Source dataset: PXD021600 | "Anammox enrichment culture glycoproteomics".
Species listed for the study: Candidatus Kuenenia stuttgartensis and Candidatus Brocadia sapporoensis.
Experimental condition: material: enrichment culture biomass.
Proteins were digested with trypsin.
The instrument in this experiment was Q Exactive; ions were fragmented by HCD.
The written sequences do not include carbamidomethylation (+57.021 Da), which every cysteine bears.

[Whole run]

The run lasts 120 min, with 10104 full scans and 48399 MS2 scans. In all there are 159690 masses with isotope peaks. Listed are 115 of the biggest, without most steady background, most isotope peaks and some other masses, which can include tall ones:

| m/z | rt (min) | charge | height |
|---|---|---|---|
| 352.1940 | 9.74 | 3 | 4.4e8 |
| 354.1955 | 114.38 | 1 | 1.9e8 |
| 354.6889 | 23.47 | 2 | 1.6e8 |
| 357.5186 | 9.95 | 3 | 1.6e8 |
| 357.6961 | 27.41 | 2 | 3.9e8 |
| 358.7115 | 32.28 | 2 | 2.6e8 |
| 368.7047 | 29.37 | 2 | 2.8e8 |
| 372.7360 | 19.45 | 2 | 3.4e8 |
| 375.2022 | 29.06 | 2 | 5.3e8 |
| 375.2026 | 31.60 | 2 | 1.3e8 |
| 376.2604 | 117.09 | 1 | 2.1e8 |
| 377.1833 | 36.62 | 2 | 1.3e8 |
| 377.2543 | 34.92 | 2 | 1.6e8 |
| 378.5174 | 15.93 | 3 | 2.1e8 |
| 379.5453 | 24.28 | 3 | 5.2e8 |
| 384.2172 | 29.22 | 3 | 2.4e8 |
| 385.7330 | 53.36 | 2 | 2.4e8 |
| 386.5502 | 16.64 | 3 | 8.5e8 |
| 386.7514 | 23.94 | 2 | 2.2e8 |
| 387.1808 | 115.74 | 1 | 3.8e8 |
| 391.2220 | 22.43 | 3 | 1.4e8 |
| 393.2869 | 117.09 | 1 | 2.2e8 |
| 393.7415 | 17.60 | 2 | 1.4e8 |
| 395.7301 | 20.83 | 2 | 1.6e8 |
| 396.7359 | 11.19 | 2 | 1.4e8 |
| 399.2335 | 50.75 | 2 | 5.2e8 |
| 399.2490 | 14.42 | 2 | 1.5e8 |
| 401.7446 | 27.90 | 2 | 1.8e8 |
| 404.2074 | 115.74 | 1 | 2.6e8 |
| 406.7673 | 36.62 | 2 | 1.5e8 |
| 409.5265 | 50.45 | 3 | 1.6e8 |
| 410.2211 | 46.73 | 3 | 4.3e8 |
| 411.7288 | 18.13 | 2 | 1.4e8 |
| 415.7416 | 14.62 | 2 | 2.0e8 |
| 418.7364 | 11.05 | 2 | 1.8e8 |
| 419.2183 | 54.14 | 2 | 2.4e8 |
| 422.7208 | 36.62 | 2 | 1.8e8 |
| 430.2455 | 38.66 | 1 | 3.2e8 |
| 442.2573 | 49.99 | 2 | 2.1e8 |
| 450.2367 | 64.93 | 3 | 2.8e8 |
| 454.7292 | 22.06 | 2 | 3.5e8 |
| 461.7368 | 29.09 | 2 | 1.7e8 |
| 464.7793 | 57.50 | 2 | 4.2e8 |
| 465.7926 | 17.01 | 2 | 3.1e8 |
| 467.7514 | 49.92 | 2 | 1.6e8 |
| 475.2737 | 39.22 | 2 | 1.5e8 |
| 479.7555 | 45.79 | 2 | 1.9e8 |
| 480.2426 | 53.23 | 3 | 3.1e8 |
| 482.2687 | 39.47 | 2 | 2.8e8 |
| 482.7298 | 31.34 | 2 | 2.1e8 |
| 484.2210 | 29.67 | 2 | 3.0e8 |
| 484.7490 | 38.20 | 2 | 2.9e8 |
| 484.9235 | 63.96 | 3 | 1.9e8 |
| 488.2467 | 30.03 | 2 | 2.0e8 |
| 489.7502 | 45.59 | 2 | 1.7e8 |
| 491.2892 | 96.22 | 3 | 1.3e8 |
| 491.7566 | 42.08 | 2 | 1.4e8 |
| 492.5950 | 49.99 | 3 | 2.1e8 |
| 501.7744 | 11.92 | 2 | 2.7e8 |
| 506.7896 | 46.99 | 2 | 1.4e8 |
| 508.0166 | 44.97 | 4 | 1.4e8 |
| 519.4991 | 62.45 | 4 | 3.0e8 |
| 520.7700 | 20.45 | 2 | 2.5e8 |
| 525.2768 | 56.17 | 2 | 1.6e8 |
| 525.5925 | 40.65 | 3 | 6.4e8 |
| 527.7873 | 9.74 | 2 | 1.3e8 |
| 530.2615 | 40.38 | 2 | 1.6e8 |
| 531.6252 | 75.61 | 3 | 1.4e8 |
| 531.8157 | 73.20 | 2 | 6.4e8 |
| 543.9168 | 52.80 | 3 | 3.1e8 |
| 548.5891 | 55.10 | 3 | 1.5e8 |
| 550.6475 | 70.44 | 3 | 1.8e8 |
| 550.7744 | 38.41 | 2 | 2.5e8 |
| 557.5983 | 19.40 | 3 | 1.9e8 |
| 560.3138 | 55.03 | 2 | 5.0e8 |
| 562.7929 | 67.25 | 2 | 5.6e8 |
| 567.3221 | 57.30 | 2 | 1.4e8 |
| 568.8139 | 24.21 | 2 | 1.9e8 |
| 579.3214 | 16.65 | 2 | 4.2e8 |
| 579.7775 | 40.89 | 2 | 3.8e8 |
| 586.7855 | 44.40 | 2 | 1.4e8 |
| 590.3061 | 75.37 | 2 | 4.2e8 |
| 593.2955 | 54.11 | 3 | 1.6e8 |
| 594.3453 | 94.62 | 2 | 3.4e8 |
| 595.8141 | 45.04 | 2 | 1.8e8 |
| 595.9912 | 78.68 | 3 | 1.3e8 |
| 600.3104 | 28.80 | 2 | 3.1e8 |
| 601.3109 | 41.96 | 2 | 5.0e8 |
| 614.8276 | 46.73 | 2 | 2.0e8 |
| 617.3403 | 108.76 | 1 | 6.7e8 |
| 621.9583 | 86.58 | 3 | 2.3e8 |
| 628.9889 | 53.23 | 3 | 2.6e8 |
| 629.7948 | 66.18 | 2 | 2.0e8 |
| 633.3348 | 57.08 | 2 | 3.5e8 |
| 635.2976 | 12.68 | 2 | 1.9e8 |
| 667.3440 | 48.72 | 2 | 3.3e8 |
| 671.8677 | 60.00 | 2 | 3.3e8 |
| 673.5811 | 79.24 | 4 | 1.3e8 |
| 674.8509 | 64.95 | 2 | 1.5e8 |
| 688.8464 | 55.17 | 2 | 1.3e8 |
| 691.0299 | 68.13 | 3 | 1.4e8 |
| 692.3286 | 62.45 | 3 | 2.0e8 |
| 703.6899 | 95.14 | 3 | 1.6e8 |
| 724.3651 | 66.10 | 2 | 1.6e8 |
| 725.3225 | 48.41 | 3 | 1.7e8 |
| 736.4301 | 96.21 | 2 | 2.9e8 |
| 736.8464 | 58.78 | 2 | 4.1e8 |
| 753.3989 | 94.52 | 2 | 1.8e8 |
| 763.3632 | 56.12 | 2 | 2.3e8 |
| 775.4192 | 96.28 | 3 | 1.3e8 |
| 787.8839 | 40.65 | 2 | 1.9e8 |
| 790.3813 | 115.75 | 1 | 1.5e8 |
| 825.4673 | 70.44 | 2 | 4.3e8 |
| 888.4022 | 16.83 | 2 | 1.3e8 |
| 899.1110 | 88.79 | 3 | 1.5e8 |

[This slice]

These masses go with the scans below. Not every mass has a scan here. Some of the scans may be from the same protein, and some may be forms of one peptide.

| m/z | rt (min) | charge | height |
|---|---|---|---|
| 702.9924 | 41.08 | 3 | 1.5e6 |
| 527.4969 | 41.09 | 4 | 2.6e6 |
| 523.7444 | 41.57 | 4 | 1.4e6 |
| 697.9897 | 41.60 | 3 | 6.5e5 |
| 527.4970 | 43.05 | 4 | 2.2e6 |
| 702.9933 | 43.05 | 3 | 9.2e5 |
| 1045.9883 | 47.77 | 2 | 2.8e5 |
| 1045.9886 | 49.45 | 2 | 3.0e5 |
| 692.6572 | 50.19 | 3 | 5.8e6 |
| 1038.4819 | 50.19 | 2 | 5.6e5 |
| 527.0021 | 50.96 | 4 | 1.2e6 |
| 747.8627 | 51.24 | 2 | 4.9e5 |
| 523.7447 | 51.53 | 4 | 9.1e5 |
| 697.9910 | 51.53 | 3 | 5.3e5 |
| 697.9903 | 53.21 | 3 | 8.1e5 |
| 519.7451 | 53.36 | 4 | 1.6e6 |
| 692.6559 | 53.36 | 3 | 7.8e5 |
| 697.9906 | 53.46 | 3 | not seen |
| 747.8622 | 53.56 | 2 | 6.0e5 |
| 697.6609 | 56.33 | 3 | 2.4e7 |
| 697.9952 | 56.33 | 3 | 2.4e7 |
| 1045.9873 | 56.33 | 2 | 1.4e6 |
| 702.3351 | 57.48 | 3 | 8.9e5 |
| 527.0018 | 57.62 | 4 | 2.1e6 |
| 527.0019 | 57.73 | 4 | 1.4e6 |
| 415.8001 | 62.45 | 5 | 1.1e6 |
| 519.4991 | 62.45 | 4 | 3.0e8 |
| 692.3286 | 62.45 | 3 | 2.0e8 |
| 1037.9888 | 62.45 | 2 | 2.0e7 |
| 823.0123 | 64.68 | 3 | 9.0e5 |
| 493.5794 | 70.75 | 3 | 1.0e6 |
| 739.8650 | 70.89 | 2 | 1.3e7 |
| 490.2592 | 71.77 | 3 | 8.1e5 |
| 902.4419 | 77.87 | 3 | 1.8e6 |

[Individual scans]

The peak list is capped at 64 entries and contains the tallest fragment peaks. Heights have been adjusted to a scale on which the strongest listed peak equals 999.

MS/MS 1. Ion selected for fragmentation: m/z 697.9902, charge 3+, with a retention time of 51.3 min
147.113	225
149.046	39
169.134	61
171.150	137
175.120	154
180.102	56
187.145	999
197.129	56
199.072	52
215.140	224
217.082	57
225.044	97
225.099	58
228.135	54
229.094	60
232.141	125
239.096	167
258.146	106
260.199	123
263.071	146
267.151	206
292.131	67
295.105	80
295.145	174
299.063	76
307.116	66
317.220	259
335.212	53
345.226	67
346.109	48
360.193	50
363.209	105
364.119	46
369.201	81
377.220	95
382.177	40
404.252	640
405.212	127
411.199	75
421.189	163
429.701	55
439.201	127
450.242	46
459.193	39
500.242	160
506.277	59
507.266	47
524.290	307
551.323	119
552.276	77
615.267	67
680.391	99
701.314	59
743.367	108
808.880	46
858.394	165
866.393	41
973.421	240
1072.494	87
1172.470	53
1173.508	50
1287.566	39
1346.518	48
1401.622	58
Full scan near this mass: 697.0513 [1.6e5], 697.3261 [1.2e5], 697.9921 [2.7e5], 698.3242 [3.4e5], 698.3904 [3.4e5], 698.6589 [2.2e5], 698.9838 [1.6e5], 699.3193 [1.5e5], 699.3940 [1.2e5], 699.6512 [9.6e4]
Leading candidate: TLM(+15.99)DTINNTVN(+0.98)DKDMHGR
Probability: 99%
Other candidates: n/a
Peak labels:
a2 187.145
y8 973.421
b2 215.140
y7 858.394
y7-NH3 2+ 421.189
y4 500.242
y1 175.120
y2 232.141
y6 743.367
y9 1072.494
y3 369.201
y5 615.267
y12 2+ 701.314
y12 1401.622
b2-H2O 197.129
y7 2+ 429.701
internal M(+15.99)DT-H2O 346.109
internal M(+15.99)DT 364.119
b4-H2O 459.193

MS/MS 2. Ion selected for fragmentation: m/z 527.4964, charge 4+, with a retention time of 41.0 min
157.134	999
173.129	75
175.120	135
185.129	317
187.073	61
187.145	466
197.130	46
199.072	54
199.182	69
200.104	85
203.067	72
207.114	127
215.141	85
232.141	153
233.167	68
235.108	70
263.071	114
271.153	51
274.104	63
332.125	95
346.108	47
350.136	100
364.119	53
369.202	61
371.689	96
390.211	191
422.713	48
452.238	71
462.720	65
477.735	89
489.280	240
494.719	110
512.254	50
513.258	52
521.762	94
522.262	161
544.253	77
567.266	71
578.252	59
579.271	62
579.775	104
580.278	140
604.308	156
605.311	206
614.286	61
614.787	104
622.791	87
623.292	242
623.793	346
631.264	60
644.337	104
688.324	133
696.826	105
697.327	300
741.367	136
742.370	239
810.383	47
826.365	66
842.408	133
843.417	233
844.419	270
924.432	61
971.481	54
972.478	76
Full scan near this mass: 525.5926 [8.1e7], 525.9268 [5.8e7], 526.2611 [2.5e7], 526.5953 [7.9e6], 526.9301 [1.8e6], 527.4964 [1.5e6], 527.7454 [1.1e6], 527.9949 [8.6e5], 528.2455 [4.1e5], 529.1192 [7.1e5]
Relative to scan 1, this peptide measures about 15.01 Da heavier. Recurring here: scan 1's b2, y1, y2 and y3.
Leading candidate: TLM(+15.99)DTINNTVNDKDM(+15.99)HGR
Probability: 90%
Other candidates: n/a
Peak labels:
a2 187.145
y2 232.141
y1 175.120
y8 2+ 494.719
b2 215.141
y9 2+ 544.253
y5-CH4SO 567.266
y4-CH4SO 452.238
y8-CH4SO 2+ 462.720
y3 369.202
y8-CH4SO 924.432
y5 631.264
b5 578.252
y9-CH4SO 2+ 512.254
b2-H2O 197.130

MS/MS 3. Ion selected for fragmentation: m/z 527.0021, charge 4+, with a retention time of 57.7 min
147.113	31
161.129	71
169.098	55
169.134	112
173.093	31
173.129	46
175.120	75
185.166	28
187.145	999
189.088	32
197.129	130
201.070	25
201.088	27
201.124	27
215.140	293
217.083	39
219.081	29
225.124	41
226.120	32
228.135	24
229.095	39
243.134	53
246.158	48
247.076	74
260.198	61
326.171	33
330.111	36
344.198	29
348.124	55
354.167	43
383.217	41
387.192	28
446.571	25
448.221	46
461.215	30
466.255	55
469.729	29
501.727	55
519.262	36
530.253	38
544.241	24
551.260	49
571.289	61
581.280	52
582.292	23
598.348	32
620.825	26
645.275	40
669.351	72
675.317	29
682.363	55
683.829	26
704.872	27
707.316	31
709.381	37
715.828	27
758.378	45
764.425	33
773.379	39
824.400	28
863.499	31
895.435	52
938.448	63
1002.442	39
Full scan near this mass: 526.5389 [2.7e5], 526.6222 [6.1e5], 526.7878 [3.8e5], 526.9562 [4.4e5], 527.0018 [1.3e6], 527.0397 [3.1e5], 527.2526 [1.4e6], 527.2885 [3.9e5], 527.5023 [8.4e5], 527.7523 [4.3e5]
Leading candidate: TLMDTINNTVNDKDM(+15.99)HGR(+14.02)
Probability: 80%
Other candidates: another sequence or form (prob. 20%)
Peak labels:
a2 187.145
b2 215.140
b2-H2O 197.129
internal MD 247.076
y8-CH4SO 938.448
y8 2+ 501.727
internal MDT 348.124
y4-CH4SO 466.255
y5-CH4SO 581.280
y9 2+ 551.260
y2 246.158
internal TV-CO 173.129
y3 383.217
y5 645.275
internal DT 217.083
internal NN 229.095
y8 1002.442
y6 773.379
y4 530.253
y6-CH4SO 709.381
internal MDT-H2O 330.111
y9-CH4SO 2+ 519.262
internal DT-CO 189.088
y12-NH3 2+ 707.316
y8-CH4SO 2+ 469.729
internal MD-CO 219.081
y6 2+ 387.192
y7-CH4SO 824.400
internal TV 201.124
y12 2+ 715.828
y12-CH4SO 2+ 683.829
internal IN 228.135
b5-H2O 544.241

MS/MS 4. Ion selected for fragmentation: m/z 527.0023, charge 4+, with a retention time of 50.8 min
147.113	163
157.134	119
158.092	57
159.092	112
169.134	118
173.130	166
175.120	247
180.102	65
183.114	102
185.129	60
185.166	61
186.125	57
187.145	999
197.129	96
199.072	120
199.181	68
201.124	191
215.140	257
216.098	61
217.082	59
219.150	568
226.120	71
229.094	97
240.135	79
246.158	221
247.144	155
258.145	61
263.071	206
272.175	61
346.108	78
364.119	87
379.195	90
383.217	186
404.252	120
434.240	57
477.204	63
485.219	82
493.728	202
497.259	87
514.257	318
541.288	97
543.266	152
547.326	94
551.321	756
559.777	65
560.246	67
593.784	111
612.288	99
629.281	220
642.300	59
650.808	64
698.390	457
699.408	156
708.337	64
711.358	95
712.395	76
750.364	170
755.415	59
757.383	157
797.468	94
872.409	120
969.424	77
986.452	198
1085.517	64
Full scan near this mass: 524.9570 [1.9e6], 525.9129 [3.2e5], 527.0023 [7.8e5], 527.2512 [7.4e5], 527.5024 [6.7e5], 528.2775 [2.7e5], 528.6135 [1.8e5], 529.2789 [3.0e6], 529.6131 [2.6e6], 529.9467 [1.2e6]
Relative to scan 2, the neutral mass is about 1.98 Da lighter. Shared peaks include that scan's b2. Moved by the same mass, divided by the ion's charge: scan 2's y5 to 629.281, y8 2+ to 493.728, y9 2+ to 543.266.
Leading candidate: TLM(+15.99)DTINNTVNDKDMHGR(+14.02)
Probability: 75%
Other candidates: another sequence or form (prob. 25%)
Peak labels:
a2 187.145
y4 514.257
b2 215.140
y2 246.158
y5 629.281
y8 2+ 493.728
y8 986.452
y3 383.217
y6 757.383
y9 2+ 543.266
y7 872.409
y10 2+ 593.784
b2-H2O 197.129
y6 2+ 379.195
internal M(+15.99)DT 364.119
y8-NH3 2+ 485.219
internal M(+15.99)DT-H2O 346.108
y8-NH3 969.424
b5-H2O 560.246
y9 1085.517
y11 2+ 650.808
b4 477.204
y11-NH3 2+ 642.300

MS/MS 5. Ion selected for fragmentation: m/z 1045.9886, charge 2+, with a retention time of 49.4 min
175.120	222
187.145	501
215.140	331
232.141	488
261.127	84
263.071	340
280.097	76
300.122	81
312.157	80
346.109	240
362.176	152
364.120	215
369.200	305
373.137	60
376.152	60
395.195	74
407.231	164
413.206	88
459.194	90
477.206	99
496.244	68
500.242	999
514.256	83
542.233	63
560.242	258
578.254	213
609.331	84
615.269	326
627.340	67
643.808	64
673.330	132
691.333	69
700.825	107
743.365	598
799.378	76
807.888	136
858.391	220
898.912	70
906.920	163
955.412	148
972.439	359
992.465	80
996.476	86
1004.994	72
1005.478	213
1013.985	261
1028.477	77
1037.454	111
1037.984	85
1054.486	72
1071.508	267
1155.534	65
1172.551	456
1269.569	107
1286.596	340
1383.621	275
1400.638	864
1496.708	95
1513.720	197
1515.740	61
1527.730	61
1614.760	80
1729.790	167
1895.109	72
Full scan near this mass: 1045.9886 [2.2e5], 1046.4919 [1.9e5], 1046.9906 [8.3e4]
Against scan 2, this peptide measures about 15.99 Da lighter. Shared peaks include scan 2's b2, b5, y1, y2 and y3. Shifted by that mass: that scan's y5 to 615.269.
Leading candidate: TLM(+15.99)DTINNTVNDKDMHGR
Probability: 99%
Other candidates: n/a
Peak labels:
y4 500.242
y12 1400.638
y6 743.365
a2 187.145
y2 232.141
y10 1172.551
y8 972.439
y11 1286.596
internal M(+15.99)D 263.071
b2 215.140
y5 615.269
y3 369.200
y12-NH3 1383.621
y9 1071.508
p-CH4SO 2+ 1013.985
b5-H2O 560.242
internal M(+15.99)DT-H2O 346.109
y1 175.120
y7 858.391
internal M(+15.99)DT 364.120
b5 578.254
y13 1513.720
y15 1729.790
b3 362.176
y8-NH3 955.412
y14 2+ 807.888
b6-H2O 673.330
y11-NH3 1269.569
y12 2+ 700.825
b4 477.206
y13-NH3 1496.708
b4-H2O 459.194
b4-CH4SO 413.206
internal LM(+15.99) 261.127
b5-CH4SO 514.256
y14 1614.760
y14-NH3 2+ 799.378
y9-NH3 1054.486
b6 691.333
b6-CH4SO 627.340
y10-NH3 1155.534
y11 2+ 643.808
b14-CH4SO 1527.730
internal LM(+15.99)D 376.152

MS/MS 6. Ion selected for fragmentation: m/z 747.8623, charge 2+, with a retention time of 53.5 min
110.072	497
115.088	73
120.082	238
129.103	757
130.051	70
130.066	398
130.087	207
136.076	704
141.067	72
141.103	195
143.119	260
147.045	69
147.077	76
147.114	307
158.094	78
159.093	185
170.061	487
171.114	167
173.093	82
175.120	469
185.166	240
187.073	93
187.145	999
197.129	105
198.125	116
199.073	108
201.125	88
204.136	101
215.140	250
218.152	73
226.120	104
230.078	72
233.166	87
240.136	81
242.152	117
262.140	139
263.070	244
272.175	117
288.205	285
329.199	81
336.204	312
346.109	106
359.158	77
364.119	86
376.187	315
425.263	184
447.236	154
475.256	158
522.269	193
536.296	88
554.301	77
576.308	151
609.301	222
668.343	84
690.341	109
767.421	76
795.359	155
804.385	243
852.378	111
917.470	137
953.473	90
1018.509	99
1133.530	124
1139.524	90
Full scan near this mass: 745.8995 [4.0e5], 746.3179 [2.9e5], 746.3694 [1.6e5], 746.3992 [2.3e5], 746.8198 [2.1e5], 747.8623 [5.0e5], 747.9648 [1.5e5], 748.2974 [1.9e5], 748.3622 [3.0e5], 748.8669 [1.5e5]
Relative to scan 5, this peptide measures about 596.25 Da lighter. Shared peaks include that scan's b2. Moved by the same mass: that scan's y6 to 147.114 (y1 here), y7 to 262.140 (y2 here), y8 to 376.187 (y3 here), y9 to 475.256 (y4 here), y10 to 576.308 (y5 here).
Leading candidate: TLM(+15.99)DTINNTVNDK
Probability: 99%
Other candidates: n/a
Peak labels:
a2 187.145
y1-H2O 129.103
y3 376.187
y1 147.114
b2 215.140
y7 804.385
y1-NH3 130.087
y4 475.256
y5 576.308
y2 262.140
y8 917.470
y10 1133.530
y6 690.341
internal M(+15.99)DT-H2O 346.109
b2-H2O 197.129
y9 1018.509
internal M(+15.99)DT 364.119
y3-NH3 359.158

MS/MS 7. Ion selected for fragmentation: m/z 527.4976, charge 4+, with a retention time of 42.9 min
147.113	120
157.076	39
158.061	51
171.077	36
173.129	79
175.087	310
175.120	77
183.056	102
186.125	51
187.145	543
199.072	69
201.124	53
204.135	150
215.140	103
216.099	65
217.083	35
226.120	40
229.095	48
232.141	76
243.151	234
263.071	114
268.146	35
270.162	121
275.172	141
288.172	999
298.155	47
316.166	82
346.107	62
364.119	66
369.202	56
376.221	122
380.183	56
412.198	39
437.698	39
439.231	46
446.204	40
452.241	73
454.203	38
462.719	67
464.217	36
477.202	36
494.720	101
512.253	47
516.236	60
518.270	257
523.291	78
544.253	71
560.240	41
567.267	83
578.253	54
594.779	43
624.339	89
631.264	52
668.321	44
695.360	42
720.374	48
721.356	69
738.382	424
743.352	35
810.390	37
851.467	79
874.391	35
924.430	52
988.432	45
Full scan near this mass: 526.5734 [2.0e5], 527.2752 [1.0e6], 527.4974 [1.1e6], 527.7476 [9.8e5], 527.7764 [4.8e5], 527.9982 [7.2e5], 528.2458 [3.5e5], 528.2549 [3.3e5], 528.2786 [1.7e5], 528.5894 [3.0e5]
The same precursor as scan 2, but 2 min later. Shared peaks include scan 2's b2, b5, y1, y2, y3, y5, y8 2+ and y9 2+.
Leading candidate: TLM(+15.99)DTINNTVNDKDM(+15.99)HGR
Probability: 99%
Other candidates: n/a
Peak labels:
a2 187.145
b2 215.140
y8 2+ 494.720
y5-CH4SO 567.267
y1 175.120
y2 232.141
y4-CH4SO 452.241
y9 2+ 544.253
y8-CH4SO 2+ 462.719
internal M(+15.99)DT 364.119
internal M(+15.99)DT-H2O 346.107
y4 516.236
y3 369.202
y6 2+ 380.183
b5 578.253
y5 631.264
y8-CH4SO 924.430
y9-CH4SO 2+ 512.253
y8 988.432
y10 2+ 594.779
y6-CH4SO 695.360
b5-H2O 560.240
y7 2+ 437.698
y7-CH4SO 810.390
b4 477.202
y7 874.391

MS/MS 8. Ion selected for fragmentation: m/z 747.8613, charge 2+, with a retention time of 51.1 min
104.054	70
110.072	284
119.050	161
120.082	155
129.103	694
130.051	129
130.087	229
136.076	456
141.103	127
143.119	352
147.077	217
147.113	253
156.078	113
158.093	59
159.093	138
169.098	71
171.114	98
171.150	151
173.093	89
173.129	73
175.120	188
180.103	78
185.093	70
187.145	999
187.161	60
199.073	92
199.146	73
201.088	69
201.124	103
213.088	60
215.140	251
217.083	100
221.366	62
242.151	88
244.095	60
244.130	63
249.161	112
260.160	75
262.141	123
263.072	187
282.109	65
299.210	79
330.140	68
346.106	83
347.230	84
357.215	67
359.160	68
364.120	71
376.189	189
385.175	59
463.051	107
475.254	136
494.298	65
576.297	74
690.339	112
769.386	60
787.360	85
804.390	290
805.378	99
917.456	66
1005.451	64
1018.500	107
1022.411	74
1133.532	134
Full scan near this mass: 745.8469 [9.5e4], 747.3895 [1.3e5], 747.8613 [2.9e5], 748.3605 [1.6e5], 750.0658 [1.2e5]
The same precursor as scan 6, but 2 min earlier. Recurring here: that scan's y3, y4, y5, y6, y7, y8, y9 and y10.
Leading candidate: TLM(+15.99)DTINNTVNDK
Probability: 99%
Other candidates: n/a
Peak labels:
a2 187.145
y1-H2O 129.103
y7 804.390
y1 147.113
b2 215.140
y1-NH3 130.087
y3 376.189
y4 475.254
y10 1133.532
y2 262.141
y6 690.339
y9 1018.500
b7 805.378
b7-H2O 787.360
internal M(+15.99)DT-H2O 346.106
y5 576.297
internal M(+15.99)DT 364.120
imm. M 104.054
internal NNT 330.140
y3-NH3 359.160
y8 917.456
y2-H2O 244.130

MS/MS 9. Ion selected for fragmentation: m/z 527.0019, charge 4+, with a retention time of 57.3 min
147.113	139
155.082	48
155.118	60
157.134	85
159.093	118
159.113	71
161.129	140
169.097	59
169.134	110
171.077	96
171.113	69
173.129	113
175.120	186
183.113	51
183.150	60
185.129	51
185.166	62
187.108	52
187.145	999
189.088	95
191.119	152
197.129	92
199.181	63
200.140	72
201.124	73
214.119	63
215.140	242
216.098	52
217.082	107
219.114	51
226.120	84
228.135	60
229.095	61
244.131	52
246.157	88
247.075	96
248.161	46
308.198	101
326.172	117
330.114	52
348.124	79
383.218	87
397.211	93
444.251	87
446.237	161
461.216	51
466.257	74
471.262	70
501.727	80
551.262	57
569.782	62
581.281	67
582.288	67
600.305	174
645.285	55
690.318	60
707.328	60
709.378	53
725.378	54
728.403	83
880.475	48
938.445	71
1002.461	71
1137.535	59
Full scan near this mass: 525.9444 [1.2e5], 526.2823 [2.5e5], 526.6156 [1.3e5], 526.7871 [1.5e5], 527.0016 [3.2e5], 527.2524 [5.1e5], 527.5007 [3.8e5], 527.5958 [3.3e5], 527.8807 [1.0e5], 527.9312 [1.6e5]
Leading candidate: TLMDTINNTVNDKDM(+15.99)HGR(+14.02)
Probability: 25%
Other candidates: another sequence or form (prob. 75%)
Peak labels:
a2 187.145
b2 215.140
b2-H2O 197.129
y2 246.157
y3 383.218
y8 2+ 501.727
internal MDT 348.124
y4-CH4SO 466.257
y8-CH4SO 938.445
y5-CH4SO 581.281
y9 2+ 551.262
y5 645.285
y6-CH4SO 709.378
internal MDT-H2O 330.114

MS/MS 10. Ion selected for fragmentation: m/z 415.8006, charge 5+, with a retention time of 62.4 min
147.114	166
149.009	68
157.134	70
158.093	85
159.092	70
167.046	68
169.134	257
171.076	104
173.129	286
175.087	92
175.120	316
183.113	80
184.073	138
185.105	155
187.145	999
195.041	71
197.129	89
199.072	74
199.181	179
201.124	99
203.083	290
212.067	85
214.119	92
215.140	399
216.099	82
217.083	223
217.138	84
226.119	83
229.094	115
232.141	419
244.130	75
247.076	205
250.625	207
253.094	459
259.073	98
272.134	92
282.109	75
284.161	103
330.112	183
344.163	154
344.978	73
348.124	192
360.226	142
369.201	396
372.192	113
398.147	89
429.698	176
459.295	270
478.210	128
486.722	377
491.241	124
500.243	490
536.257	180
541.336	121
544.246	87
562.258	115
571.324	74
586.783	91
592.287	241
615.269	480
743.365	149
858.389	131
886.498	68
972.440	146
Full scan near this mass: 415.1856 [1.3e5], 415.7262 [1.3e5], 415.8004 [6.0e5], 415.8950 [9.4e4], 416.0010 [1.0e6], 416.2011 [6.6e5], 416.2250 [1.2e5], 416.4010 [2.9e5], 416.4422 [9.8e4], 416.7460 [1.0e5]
Compared with scan 5, the neutral mass is about 16.00 Da lighter. Recurring here: scan 5's y1, y2, y3, y4, y5, y6, y7 and y8. Moved by the same mass: that scan's b5 to 562.258.
Leading candidate: TLMDTINNTVNDKDMHGR
Probability: 99%
Other candidates: n/a
Peak labels:
a2 187.145
y4 500.243
y5 615.269
y2 232.141
b2 215.140
y3 369.201
y8 2+ 486.722
y1 175.120
internal TV-CO 173.129
internal DT 217.083
y4 2+ 250.625
internal MD 247.076
internal MDT 348.124
internal MDT-H2O 330.112
y9 2+ 536.257
y7 2+ 429.698
y3 2+ 185.105
y6 743.365
y8 972.440
y7 858.389
y8-NH3 2+ 478.210
b5 562.258
internal NN 229.094
internal TV 201.124
internal VN 214.119
y10 2+ 586.783
b2-H2O 197.129
b5-H2O 544.246
y1-NH3 158.093
internal NT 216.099
internal TV-H2O 183.113
internal DK 244.130
internal DT-H2O 199.072

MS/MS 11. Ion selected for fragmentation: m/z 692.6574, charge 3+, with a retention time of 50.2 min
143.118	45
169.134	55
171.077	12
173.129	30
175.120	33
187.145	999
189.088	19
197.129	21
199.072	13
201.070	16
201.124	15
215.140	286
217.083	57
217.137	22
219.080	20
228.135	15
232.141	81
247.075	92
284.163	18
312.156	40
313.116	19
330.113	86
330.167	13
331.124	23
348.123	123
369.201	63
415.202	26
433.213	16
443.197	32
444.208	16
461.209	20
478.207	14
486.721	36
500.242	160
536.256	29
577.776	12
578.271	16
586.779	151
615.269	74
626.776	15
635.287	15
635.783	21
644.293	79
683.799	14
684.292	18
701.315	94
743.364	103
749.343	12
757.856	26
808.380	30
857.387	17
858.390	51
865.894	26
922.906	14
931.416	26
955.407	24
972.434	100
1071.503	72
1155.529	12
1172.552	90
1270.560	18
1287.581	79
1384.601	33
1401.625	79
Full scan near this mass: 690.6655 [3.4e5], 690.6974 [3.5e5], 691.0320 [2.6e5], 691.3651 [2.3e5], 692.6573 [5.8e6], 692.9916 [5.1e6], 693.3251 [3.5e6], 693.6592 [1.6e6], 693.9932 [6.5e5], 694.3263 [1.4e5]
Relative to scan 10, this peptide measures about 0.98 Da heavier. Recurring here: scan 10's y4, y5, y6, y7, y8, y8 2+, y9 2+ and y10 2+.
Leading candidate: TLMDTINN(+0.98)TVNDKDMHGR
Probability: 99%
Other candidates: n/a
Peak labels:
a2 187.145
b2 215.140
y4 500.242
y10 2+ 586.779
internal MDT 348.123
y6 743.364
y8 972.434
y12 2+ 701.315
internal MD 247.075
y10 1172.552
internal MDT-H2O 330.113
y2 232.141
y12 1401.625
y11 2+ 644.293
y11 1287.581
y5 615.269
y9 1071.503
y3 369.201
internal DT 217.083
y7 858.390
internal DTI-H2O 312.156
y8 2+ 486.721
y1 175.120
y12-NH3 1384.601
b4-H2O 443.197
internal TV-CO 173.129
y14 2+ 808.380
y9 2+ 536.256
y15 2+ 865.894
y16 2+ 931.416
y13 2+ 757.856
y8-NH3 955.407
internal NN(+0.98)T 331.124
b2-H2O 197.129
y11-NH3 2+ 635.783
internal MD-CO 219.080
b4 461.209
internal NN(+0.98)T-H2O 313.116
internal DT-CO 189.088
y11-NH3 1270.560
y15-NH3 2+ 857.387
a4 433.213
internal DTIN 444.208
y10-NH3 2+ 578.271
internal IN 228.135
internal TV 201.124
y11-H2O 2+ 635.287
b16 2+ 922.906
y8-NH3 2+ 478.207
internal DTI 330.167
internal DT-H2O 199.072
y10-H2O 2+ 577.776
y13-NH3 2+ 749.343
y10-NH3 1155.529

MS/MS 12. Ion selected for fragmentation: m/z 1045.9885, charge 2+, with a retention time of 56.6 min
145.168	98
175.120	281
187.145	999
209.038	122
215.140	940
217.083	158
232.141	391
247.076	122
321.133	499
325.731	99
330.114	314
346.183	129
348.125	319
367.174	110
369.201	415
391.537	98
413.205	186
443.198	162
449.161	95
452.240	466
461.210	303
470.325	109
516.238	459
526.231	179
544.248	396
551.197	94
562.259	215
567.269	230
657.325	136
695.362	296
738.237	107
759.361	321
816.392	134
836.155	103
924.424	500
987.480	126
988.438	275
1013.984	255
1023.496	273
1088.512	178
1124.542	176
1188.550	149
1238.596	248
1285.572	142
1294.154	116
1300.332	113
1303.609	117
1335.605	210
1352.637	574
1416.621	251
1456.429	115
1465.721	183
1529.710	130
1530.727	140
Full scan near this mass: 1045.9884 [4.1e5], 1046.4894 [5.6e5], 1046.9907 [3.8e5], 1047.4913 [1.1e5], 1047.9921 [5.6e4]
Same precursor as scan 5, but 7 min later. A modification may sit on another residue here, which would move the fragments between the two sites. The peaks in common include that scan's b2, y1, y2 and y3.
Leading candidate: TLMDTINNTVNDKDM(+15.99)HGR
Probability: 99%
Other candidates: n/a
Peak labels:
a2 187.145
b2 215.140
y12-CH4SO 1352.637
y4-CH4SO 452.240
y4 516.238
y3 369.201
y9 2+ 544.248
y2 232.141
y6 759.361
internal MDT 348.125
internal MDT-H2O 330.114
b4 461.210
y6-CH4SO 695.362
y1 175.120
y8 988.438
y9-CH4SO 1023.496
p-CH4SO 2+ 1013.984
y12 1416.621
y11-CH4SO 1238.596
y5-CH4SO 567.269
b5 562.259
y13-CH4SO 1465.721
b4-H2O 443.198
internal DT 217.083
y10 1188.550
y11-NH3 1285.572
b6-H2O 657.325
y13 1529.710
b3 346.183
internal MD 247.076

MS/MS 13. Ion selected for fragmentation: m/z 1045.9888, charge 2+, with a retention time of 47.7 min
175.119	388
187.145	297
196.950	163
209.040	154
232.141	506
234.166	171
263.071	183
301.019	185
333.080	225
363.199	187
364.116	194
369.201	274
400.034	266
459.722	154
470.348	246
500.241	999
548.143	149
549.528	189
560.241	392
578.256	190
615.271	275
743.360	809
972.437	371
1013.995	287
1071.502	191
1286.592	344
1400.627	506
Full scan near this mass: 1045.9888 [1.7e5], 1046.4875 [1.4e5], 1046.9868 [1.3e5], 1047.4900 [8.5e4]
Same precursor as scan 5, but 2 min earlier. Recurring here: that scan's y3, y4, y5, y6, y8, y9, y11 and y12.
Leading candidate: TLM(+15.99)DTINNTVNDKDMHGR
Probability: 99%
Other candidates: n/a
Peak labels:
y4 500.241
y6 743.360
y2 232.141
y12 1400.627
b5-H2O 560.241
y1 175.119
y8 972.437
y11 1286.592
a2 187.145
y5 615.271
y3 369.201
internal M(+15.99)DT 364.116
y9 1071.502
b5 578.256
internal M(+15.99)D 263.071

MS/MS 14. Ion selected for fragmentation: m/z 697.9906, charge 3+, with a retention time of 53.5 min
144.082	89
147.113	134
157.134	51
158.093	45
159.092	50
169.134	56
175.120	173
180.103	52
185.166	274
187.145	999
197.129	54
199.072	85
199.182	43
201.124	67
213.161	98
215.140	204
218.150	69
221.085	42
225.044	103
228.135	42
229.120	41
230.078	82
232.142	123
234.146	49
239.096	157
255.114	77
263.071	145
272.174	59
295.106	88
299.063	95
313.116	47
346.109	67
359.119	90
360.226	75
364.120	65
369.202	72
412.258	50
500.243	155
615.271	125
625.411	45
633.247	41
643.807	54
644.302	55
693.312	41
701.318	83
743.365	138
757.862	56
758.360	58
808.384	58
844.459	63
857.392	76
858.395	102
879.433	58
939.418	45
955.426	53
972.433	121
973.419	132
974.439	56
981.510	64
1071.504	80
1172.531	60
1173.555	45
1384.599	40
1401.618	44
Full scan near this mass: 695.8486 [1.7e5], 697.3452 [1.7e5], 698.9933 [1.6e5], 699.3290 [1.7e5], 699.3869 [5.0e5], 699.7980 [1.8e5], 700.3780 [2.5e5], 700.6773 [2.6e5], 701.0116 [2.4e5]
The same precursor as scan 1, but 2 min later. A modification may sit on another residue here, which would move the fragments between the two sites. Recurring here: scan 1's y2, y3, y4, y5, y6, y7, y12 and y12 2+.
Leading candidate: TLM(+15.99)DTIN(+0.98)NTVNDKDMHGR
Probability: 70%
Other candidates: TLM(+15.99)DTINN(+0.98)TVNDKDMHGR (prob. 20%); TLM(+15.99)DTINNTVN(+0.98)DKDMHGR (prob. 5%)
Same sequence; the site is what is uncertain.
Peak labels (top candidate):
a2 187.145
b2 215.140
y1 175.120
y4 500.243
internal M(+15.99)D 263.071
y6 743.365
y5 615.271
y2 232.142
y8 972.433
y7 858.395
y12 2+ 701.318
internal N(+0.98)N 230.078
y9 1071.504
y15-NH3 2+ 857.392
y3 369.202
internal TV 201.124
internal M(+15.99)DT-H2O 346.109
internal M(+15.99)DT 364.120
y14 2+ 808.384
y13 2+ iso1 758.360
y13 2+ 757.862
y11 2+ iso1 644.302
b2-H2O 197.129
y11 2+ 643.807
y16 2+ 939.418
y1-NH3 158.093
y12 1401.618
internal IN(+0.98) 229.120
y12-NH3 1384.599

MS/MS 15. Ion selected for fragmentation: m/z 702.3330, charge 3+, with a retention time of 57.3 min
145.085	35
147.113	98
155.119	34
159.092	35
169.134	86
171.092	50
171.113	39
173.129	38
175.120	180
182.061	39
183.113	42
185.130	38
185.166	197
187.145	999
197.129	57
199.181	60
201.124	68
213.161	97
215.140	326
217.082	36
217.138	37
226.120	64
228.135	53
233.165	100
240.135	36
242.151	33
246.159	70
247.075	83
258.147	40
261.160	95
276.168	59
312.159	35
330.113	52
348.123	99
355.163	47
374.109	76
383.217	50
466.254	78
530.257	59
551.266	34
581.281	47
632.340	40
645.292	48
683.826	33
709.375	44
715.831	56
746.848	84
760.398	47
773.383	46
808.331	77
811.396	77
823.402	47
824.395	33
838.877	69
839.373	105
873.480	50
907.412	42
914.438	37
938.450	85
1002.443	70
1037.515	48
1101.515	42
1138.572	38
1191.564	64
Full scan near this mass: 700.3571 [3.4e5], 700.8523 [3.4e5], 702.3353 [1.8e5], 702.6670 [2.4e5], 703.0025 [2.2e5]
Leading candidate: unassigned

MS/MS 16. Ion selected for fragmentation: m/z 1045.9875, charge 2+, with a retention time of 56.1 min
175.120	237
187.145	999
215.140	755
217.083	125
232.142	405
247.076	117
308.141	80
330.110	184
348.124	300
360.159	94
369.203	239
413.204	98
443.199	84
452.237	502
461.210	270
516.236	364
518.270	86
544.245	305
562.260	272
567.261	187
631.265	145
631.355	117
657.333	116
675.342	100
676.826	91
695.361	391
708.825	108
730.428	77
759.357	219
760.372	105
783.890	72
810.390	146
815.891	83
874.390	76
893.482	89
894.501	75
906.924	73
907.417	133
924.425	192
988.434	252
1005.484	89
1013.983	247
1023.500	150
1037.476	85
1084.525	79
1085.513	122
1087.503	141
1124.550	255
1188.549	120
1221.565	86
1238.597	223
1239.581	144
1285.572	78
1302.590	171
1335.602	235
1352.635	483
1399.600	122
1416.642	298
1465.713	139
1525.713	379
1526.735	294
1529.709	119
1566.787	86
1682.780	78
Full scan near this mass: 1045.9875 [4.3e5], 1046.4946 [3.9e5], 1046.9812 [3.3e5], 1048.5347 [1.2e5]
Same precursor as scan 12 and at about the same time. Shared peaks include that scan's y3, y4, y6, y8, y9 2+, y10, y12 and y13.
Leading candidate: TLMDTINNTVNDKDM(+15.99)HGR
Probability: 99%
Other candidates: n/a
Peak labels:
a2 187.145
b2 215.140
y4-CH4SO 452.237
y12-CH4SO 1352.635
y2 232.142
y6-CH4SO 695.361
y4 516.236
y9 2+ 544.245
internal MDT 348.124
y12 1416.642
b5 562.260
b4 461.210
y10-CH4SO 1124.550
y8 988.434
y3 369.203
y1 175.120
y11-CH4SO 1238.597
y6 759.357
y11 1302.590
y9-CH4SO 1023.500
y7-CH4SO 810.390
y5 631.265
y9 1087.503
internal DT 217.083
y12-NH3 1399.600
y10 1188.549
y13 1529.709
internal MD 247.076
b6-H2O 657.333
y12 2+ 708.825
b6 675.342
internal LMD 360.159
y12-CH4SO 2+ 676.826
p-NH3 2+ 1037.476
b4-H2O 443.199
y14 2+ 815.891
y11-NH3 1285.572
y7 874.390
y14-CH4SO 2+ 783.890

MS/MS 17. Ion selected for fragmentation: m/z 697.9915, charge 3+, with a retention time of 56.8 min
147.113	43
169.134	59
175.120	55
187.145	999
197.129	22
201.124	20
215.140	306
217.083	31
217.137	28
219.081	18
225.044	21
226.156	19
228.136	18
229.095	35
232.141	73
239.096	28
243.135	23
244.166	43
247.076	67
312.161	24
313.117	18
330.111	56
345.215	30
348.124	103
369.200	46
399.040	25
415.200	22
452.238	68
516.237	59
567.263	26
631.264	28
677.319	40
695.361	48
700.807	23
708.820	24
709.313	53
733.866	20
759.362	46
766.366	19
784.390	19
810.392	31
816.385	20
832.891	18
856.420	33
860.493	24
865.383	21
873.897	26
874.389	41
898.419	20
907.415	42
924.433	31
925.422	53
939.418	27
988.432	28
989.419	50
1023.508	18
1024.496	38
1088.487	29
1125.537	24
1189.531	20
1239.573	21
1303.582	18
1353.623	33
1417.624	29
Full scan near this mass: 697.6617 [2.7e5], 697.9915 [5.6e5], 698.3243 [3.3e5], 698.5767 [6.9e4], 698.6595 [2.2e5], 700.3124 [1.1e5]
Same precursor as scan 1, but 6 min later. A modification may sit on another residue here, which would move the fragments between the two sites. The peaks in common include scan 1's b2, y1, y2 and y3.
Leading candidate: TLMDTINNTVN(+0.98)DKDM(+15.99)HGR
Probability: 98%
Other candidates: n/a
Peak labels:
a2 187.145
b2 215.140
internal MDT 348.124
y2 232.141
y4-CH4SO 452.238
internal MD 247.076
y4 516.237
y1 175.120
y12 2+ 709.313
y8-CH4SO 925.422
y8 989.419
y6-CH4SO 695.361
y3 369.200
y6 759.362
y16-CH4SO 2+ 907.415
y7 874.389
y12-CH4SO 2+ 677.319
internal NN 229.095
y12-CH4SO 1353.623
internal DT 217.083
y7-CH4SO 810.392
y9 1088.487
y12 1417.624
y5 631.264
y16 2+ 939.418
y5-CH4SO 567.263
y15 2+ 873.897
y10-CH4SO 1125.537
y12-NH3 2+ 700.807
b2-H2O 197.129
y15-NH3 2+ 865.383
y11-CH4SO 1239.573
y10 1189.531
internal TV 201.124
y14 2+ 816.385
internal IN 228.136
y11 1303.582
internal MD-CO 219.081

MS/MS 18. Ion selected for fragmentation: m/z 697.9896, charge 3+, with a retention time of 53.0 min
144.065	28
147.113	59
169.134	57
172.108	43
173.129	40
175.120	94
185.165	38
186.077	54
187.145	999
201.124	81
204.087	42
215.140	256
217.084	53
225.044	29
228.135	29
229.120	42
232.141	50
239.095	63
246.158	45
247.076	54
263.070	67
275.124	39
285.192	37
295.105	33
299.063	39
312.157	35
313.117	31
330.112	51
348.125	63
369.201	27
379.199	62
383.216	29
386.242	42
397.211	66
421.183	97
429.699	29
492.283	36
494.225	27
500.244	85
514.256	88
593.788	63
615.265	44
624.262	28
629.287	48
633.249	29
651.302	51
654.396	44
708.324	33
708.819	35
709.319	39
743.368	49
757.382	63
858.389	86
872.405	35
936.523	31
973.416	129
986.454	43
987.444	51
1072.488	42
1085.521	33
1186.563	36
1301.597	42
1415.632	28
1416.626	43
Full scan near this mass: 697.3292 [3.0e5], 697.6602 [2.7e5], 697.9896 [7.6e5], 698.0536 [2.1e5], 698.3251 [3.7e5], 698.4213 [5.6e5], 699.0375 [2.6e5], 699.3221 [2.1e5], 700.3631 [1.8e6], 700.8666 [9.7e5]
Same precursor as scan 1, but 2 min later. Recurring here: scan 1's y3, y4, y5, y6, y7, y7 2+, y8 and y9.
Leading candidate: TLM(+15.99)DTINNTVN(+0.98)DKDMHGR
Probability: 99%
Other candidates: n/a
Peak labels:
a2 187.145
b2 215.140
y8 973.416
y7-NH3 2+ 421.183
y1 175.120
b5-CH4SO 514.256
y7 858.389
y4 500.244
internal TV 201.124
internal M(+15.99)D 263.070
internal DM 247.076
internal DT 217.084
y17-NH3 2+ 987.444
y2 232.141
y6 743.368
y5 615.265
y9 1072.488
internal TV-CO 173.129
internal IN 228.135
y7 2+ 429.699
y3 369.201

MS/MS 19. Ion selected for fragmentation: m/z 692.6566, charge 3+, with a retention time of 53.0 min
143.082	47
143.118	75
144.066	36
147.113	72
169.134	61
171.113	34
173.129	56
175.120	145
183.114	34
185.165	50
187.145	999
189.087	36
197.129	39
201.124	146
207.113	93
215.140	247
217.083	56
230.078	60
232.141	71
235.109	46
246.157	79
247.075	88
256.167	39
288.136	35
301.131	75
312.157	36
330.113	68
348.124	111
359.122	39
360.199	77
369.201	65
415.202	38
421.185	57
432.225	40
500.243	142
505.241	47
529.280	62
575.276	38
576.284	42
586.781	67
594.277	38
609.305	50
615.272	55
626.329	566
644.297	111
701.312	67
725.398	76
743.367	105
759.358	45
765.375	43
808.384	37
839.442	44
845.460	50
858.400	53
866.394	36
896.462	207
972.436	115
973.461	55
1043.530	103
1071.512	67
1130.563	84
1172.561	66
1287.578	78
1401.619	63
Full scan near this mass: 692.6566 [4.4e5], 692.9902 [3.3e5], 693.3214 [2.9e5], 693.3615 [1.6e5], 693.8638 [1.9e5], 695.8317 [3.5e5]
The same precursor as scan 11, but 3 min later. Recurring here: scan 11's y9, y10, y10 2+, y11, y11 2+, y12, y12 2+ and y14 2+.
Leading candidate: TLMDTINN(+0.98)TVNDKDMHGR
Probability: 98%
Other candidates: n/a
Peak labels:
a2 187.145
b2 215.140
internal TV 201.124
y1 175.120
y4 500.243
y8 972.436
internal MDT 348.124
y11 2+ 644.297
y6 743.367
internal MD 247.075
y11 1287.578
y2 232.141
internal MDT-H2O 330.113
y12 2+ 701.312
y10 2+ 586.781
y9 1071.512
y10 1172.561
y3 369.201
y12 1401.619
internal NN(+0.98) 230.078
y7-NH3 2+ 421.185
internal TV-CO 173.129
internal DT 217.083
y5 615.272
y7 858.400
b2-H2O 197.129
y14 2+ 808.384
internal DT-CO 189.087
internal TV-H2O 183.114

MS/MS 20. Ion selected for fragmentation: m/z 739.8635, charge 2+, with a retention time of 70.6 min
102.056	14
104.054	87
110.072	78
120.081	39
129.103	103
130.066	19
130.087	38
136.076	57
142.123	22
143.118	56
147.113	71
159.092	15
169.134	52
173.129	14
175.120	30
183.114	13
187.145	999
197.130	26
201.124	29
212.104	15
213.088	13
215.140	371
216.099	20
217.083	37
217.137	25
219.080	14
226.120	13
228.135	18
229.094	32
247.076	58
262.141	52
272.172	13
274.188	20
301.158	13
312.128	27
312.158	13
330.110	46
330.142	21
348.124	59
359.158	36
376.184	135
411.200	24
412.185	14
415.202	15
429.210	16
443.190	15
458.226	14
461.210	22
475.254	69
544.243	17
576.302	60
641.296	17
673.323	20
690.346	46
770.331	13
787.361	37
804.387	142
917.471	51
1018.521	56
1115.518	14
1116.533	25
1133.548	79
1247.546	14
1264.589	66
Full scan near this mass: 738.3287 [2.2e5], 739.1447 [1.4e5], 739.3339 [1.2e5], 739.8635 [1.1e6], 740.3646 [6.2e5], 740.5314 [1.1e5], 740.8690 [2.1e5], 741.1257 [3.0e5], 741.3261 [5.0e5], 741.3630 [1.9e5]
Compared with scan 8, the neutral mass is about 16.00 Da lighter. The peaks in common include that scan's y3, y4, y5, y6, y7, y8, y9 and y10.
Leading candidate: TLMDTINNTVNDK
Probability: 99%
Other candidates: n/a
Peak labels:
a2 187.145
b2 215.140
y7 804.387
y3 376.184
y1-H2O 129.103
imm. M 104.054
y10 1133.548
y1 147.113
y4 475.254
y11 1264.589
y5 576.302
internal MDT 348.124
internal MD 247.076
y9 1018.521
y2 262.141
y8 917.471
y6 690.346
y1-NH3 130.087
y7-NH3 787.361
internal DT 217.083
y3-NH3 359.158
internal NN 229.094
internal TV 201.124
b2-H2O 197.130
b4 461.210
internal NNT 330.142
internal NT 216.099
y6-NH3 673.323
internal IN 228.135
b5-H2O 544.243
internal NNTV 429.210
internal TV-CO 173.129
internal MD-CO 219.080
y4-NH3 458.226
internal TV-H2O 183.114

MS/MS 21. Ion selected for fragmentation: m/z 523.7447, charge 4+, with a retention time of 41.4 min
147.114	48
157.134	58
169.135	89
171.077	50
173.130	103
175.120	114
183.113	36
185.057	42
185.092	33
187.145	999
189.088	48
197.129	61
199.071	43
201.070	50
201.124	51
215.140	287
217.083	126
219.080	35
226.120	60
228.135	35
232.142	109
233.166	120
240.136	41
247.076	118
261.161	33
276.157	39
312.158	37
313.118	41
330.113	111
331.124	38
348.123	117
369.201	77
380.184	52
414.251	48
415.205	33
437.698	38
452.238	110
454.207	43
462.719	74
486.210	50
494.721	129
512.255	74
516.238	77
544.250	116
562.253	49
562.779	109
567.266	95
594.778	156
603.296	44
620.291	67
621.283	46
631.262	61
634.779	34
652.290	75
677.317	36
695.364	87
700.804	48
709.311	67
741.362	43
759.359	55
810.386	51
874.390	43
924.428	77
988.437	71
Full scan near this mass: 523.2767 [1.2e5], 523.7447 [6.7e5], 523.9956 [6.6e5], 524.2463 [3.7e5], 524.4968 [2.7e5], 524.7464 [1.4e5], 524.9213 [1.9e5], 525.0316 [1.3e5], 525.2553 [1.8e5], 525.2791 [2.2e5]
Same neutral mass as scan 1, at another charge, but 10 min earlier. A modification may sit on another residue here, which would move the fragments between the two sites. The peaks in common include that scan's b2, y1, y2 and y3.
Leading candidate: TLMDTINN(+0.98)TVNDKDM(+15.99)HGR
Probability: 95%
Other candidates: n/a
Peak labels:
a2 187.145
b2 215.140
y10 2+ 594.778
y8 2+ 494.721
internal DT 217.083
internal MD 247.076
internal MDT 348.123
y9 2+ 544.250
y1 175.120
internal MDT-H2O 330.113
y4-CH4SO 452.238
y10-CH4SO 2+ 562.779
y2 232.142
internal TV-CO 173.130
y5-CH4SO 567.266
y6-CH4SO 695.364
y3 369.201
y8-CH4SO 924.428
y4 516.238
y11 2+ 652.290
y8-CH4SO 2+ 462.719
y9-CH4SO 2+ 512.255
y8 988.437
y11-CH4SO 2+ 620.291
y12 2+ 709.311
b2-H2O 197.129
y5 631.262
y6 759.359
y6 2+ 380.184
internal TV 201.124
y7-CH4SO 810.386
y8-NH3 2+ 486.210
b5 562.253
internal DT-CO 189.088
y12-NH3 2+ 700.804
y7 874.390
internal DT-H2O 199.071
internal NN(+0.98)T-H2O 313.118
y7 2+ 437.698
internal NN(+0.98)T 331.124
y12-CH4SO 2+ 677.317
internal TV-H2O 183.113
internal MD-CO 219.080
internal IN 228.135

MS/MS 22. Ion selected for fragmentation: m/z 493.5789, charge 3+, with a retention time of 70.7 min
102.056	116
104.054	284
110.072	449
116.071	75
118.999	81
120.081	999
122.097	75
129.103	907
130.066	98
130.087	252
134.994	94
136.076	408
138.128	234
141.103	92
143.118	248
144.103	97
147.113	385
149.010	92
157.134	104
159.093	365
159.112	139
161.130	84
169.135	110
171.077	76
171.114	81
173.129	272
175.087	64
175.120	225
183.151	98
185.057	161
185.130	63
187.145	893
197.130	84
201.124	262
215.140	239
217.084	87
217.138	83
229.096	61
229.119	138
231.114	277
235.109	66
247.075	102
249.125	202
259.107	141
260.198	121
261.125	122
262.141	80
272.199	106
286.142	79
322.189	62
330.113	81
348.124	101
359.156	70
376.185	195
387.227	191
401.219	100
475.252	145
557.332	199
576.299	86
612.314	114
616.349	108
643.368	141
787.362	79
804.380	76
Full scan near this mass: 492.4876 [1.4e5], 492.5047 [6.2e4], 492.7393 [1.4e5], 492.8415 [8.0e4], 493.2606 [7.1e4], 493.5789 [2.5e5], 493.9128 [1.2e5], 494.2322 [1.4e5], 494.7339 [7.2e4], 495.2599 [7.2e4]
The same neutral mass as scan 20, in a different charge state and at about the same time. Recurring here: that scan's b2, y1, y2, y3, y4, y5 and y7.
Leading candidate: TLMDTINNTVNDK
Probability: 99%
Other candidates: n/a
Peak labels:
y1-H2O 129.103
a2 187.145
y1 147.113
imm. M 104.054
y1-NH3 130.087
b2 215.140
y3 376.185
y4 475.252
internal MDT 348.124
y5 576.299
b2-H2O 197.130
internal MDT-H2O 330.113
y2 262.141
y7-NH3 787.362
y7 804.380
y3-NH3 359.156

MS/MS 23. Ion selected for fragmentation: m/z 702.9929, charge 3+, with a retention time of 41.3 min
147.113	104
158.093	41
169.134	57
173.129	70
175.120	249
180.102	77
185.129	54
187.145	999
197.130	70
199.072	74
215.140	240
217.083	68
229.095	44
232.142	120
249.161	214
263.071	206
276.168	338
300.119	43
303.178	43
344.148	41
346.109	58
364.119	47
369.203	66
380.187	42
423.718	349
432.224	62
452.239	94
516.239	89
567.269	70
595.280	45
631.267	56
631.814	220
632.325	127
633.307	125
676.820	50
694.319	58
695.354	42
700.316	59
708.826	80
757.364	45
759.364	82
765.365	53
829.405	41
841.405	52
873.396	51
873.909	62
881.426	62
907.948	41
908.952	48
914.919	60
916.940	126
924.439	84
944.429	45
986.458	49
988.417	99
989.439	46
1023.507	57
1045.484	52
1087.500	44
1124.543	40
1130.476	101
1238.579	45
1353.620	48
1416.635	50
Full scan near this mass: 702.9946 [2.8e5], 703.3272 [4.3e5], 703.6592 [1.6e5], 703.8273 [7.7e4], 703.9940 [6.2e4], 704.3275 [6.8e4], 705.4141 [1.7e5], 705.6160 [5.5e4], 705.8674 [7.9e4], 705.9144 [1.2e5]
Same neutral mass as scan 2, in a different charge state and at about the same time. The peaks in common include scan 2's b2, y1, y2, y3 and y5.
Leading candidate: TLM(+15.99)DTINNTVNDKDM(+15.99)HGR
Probability: 99%
Other candidates: n/a
Peak labels:
a2 187.145
y1 175.120
b2 215.140
y2 232.142
y4-CH4SO 452.239
y4 516.239
y8-CH4SO 924.439
y6 759.364
y12 2+ 708.826
y5-CH4SO 567.269
b2-H2O 197.130
y3 369.203
y12-NH3 2+ 700.316
internal M(+15.99)DT-H2O 346.109
y9-CH4SO 1023.507
y5 631.267
y13 2+ 765.365
y15-CH4SO 2+ 841.405
y15 2+ 873.396
y12-CH4SO 2+ 676.820
y12 1416.635
internal M(+15.99)DT 364.119
y9 1087.500
y6 2+ 380.187
y1-NH3 158.093

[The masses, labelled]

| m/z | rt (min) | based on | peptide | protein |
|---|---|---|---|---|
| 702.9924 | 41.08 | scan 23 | TLM(+15.99)DTINNTVNDKDM(+15.99)HGR | kuste2860 |
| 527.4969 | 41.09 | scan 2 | TLM(+15.99)DTINNTVNDKDM(+15.99)HGR | kuste2860 |
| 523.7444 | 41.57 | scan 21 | TLMDTINN(+0.98)TVNDKDM(+15.99)HGR | kuste2860 |
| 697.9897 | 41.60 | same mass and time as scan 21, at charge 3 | TLMDTINN(+0.98)TVNDKDM(+15.99)HGR | kuste2860 |
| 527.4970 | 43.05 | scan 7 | TLM(+15.99)DTINNTVNDKDM(+15.99)HGR | kuste2860 |
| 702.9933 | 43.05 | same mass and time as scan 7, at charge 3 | TLM(+15.99)DTINNTVNDKDM(+15.99)HGR | kuste2860 |
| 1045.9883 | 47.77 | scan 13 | TLM(+15.99)DTINNTVNDKDMHGR | kuste2860 |
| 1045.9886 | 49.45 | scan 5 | TLM(+15.99)DTINNTVNDKDMHGR | kuste2860 |
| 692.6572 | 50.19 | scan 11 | TLMDTINN(+0.98)TVNDKDMHGR | kuste2860 |
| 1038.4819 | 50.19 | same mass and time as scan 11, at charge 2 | TLMDTINN(+0.98)TVNDKDMHGR | kuste2860 |
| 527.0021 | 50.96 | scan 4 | TLM(+15.99)DTINNTVNDKDMHGR(+14.02) (uncertain) | kuste2860, if the peptide is right |
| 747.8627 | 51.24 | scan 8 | TLM(+15.99)DTINNTVNDK | kuste2860 |
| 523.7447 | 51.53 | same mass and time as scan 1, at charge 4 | TLM(+15.99)DTINNTVN(+0.98)DKDMHGR | kuste2860 |
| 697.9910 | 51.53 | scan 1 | TLM(+15.99)DTINNTVN(+0.98)DKDMHGR | kuste2860 |
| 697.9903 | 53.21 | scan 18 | TLM(+15.99)DTINNTVN(+0.98)DKDMHGR | kuste2860 |
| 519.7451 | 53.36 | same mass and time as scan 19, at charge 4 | TLMDTINN(+0.98)TVNDKDMHGR | kuste2860 |
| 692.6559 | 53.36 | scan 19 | TLMDTINN(+0.98)TVNDKDMHGR | kuste2860 |
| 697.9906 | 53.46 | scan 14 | TLM(+15.99)DTIN(+0.98)NTVNDKDMHGR (site uncertain) | kuste2860 |
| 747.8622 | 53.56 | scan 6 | TLM(+15.99)DTINNTVNDK | kuste2860 |
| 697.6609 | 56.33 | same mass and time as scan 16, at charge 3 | TLMDTINNTVNDKDM(+15.99)HGR | kuste2860 |
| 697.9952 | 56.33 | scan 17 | TLMDTINNTVN(+0.98)DKDM(+15.99)HGR | kuste2860 |
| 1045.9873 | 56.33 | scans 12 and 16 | TLMDTINNTVNDKDM(+15.99)HGR | kuste2860 |
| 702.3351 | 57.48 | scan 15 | unknown | - |
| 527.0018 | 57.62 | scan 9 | TLMDTINNTVNDKDM(+15.99)HGR(+14.02) (only a guess) | kuste2860, if the peptide is right |
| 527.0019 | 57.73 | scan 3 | TLMDTINNTVNDKDM(+15.99)HGR(+14.02) (uncertain) | kuste2860, if the peptide is right |
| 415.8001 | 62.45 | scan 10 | TLMDTINNTVNDKDMHGR | kuste2860 |
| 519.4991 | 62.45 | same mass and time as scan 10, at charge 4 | TLMDTINNTVNDKDMHGR | kuste2860 |
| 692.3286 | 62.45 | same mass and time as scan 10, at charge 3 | TLMDTINNTVNDKDMHGR | kuste2860 |
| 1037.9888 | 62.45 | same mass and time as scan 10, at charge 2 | TLMDTINNTVNDKDMHGR | kuste2860 |
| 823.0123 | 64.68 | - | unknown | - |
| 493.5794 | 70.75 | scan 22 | TLMDTINNTVNDK | kuste2860 |
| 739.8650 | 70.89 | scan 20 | TLMDTINNTVNDK | kuste2860 |
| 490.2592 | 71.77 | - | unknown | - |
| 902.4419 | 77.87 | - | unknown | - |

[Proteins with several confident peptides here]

- Scans 1, 2, 5, 6, 7, 8, 10, 11, 12, 13, 14, 16, 17, 18, 19, 20, 21, 22 and 23: 2 peptides of Hydrazine synthase subunit gamma (kuste2860, Q1Q0T3, Kuenenia stuttgartiensis). These scans cover residues 317-334 of its 353 residues. Scans 3, 4 and 9 may belong here too.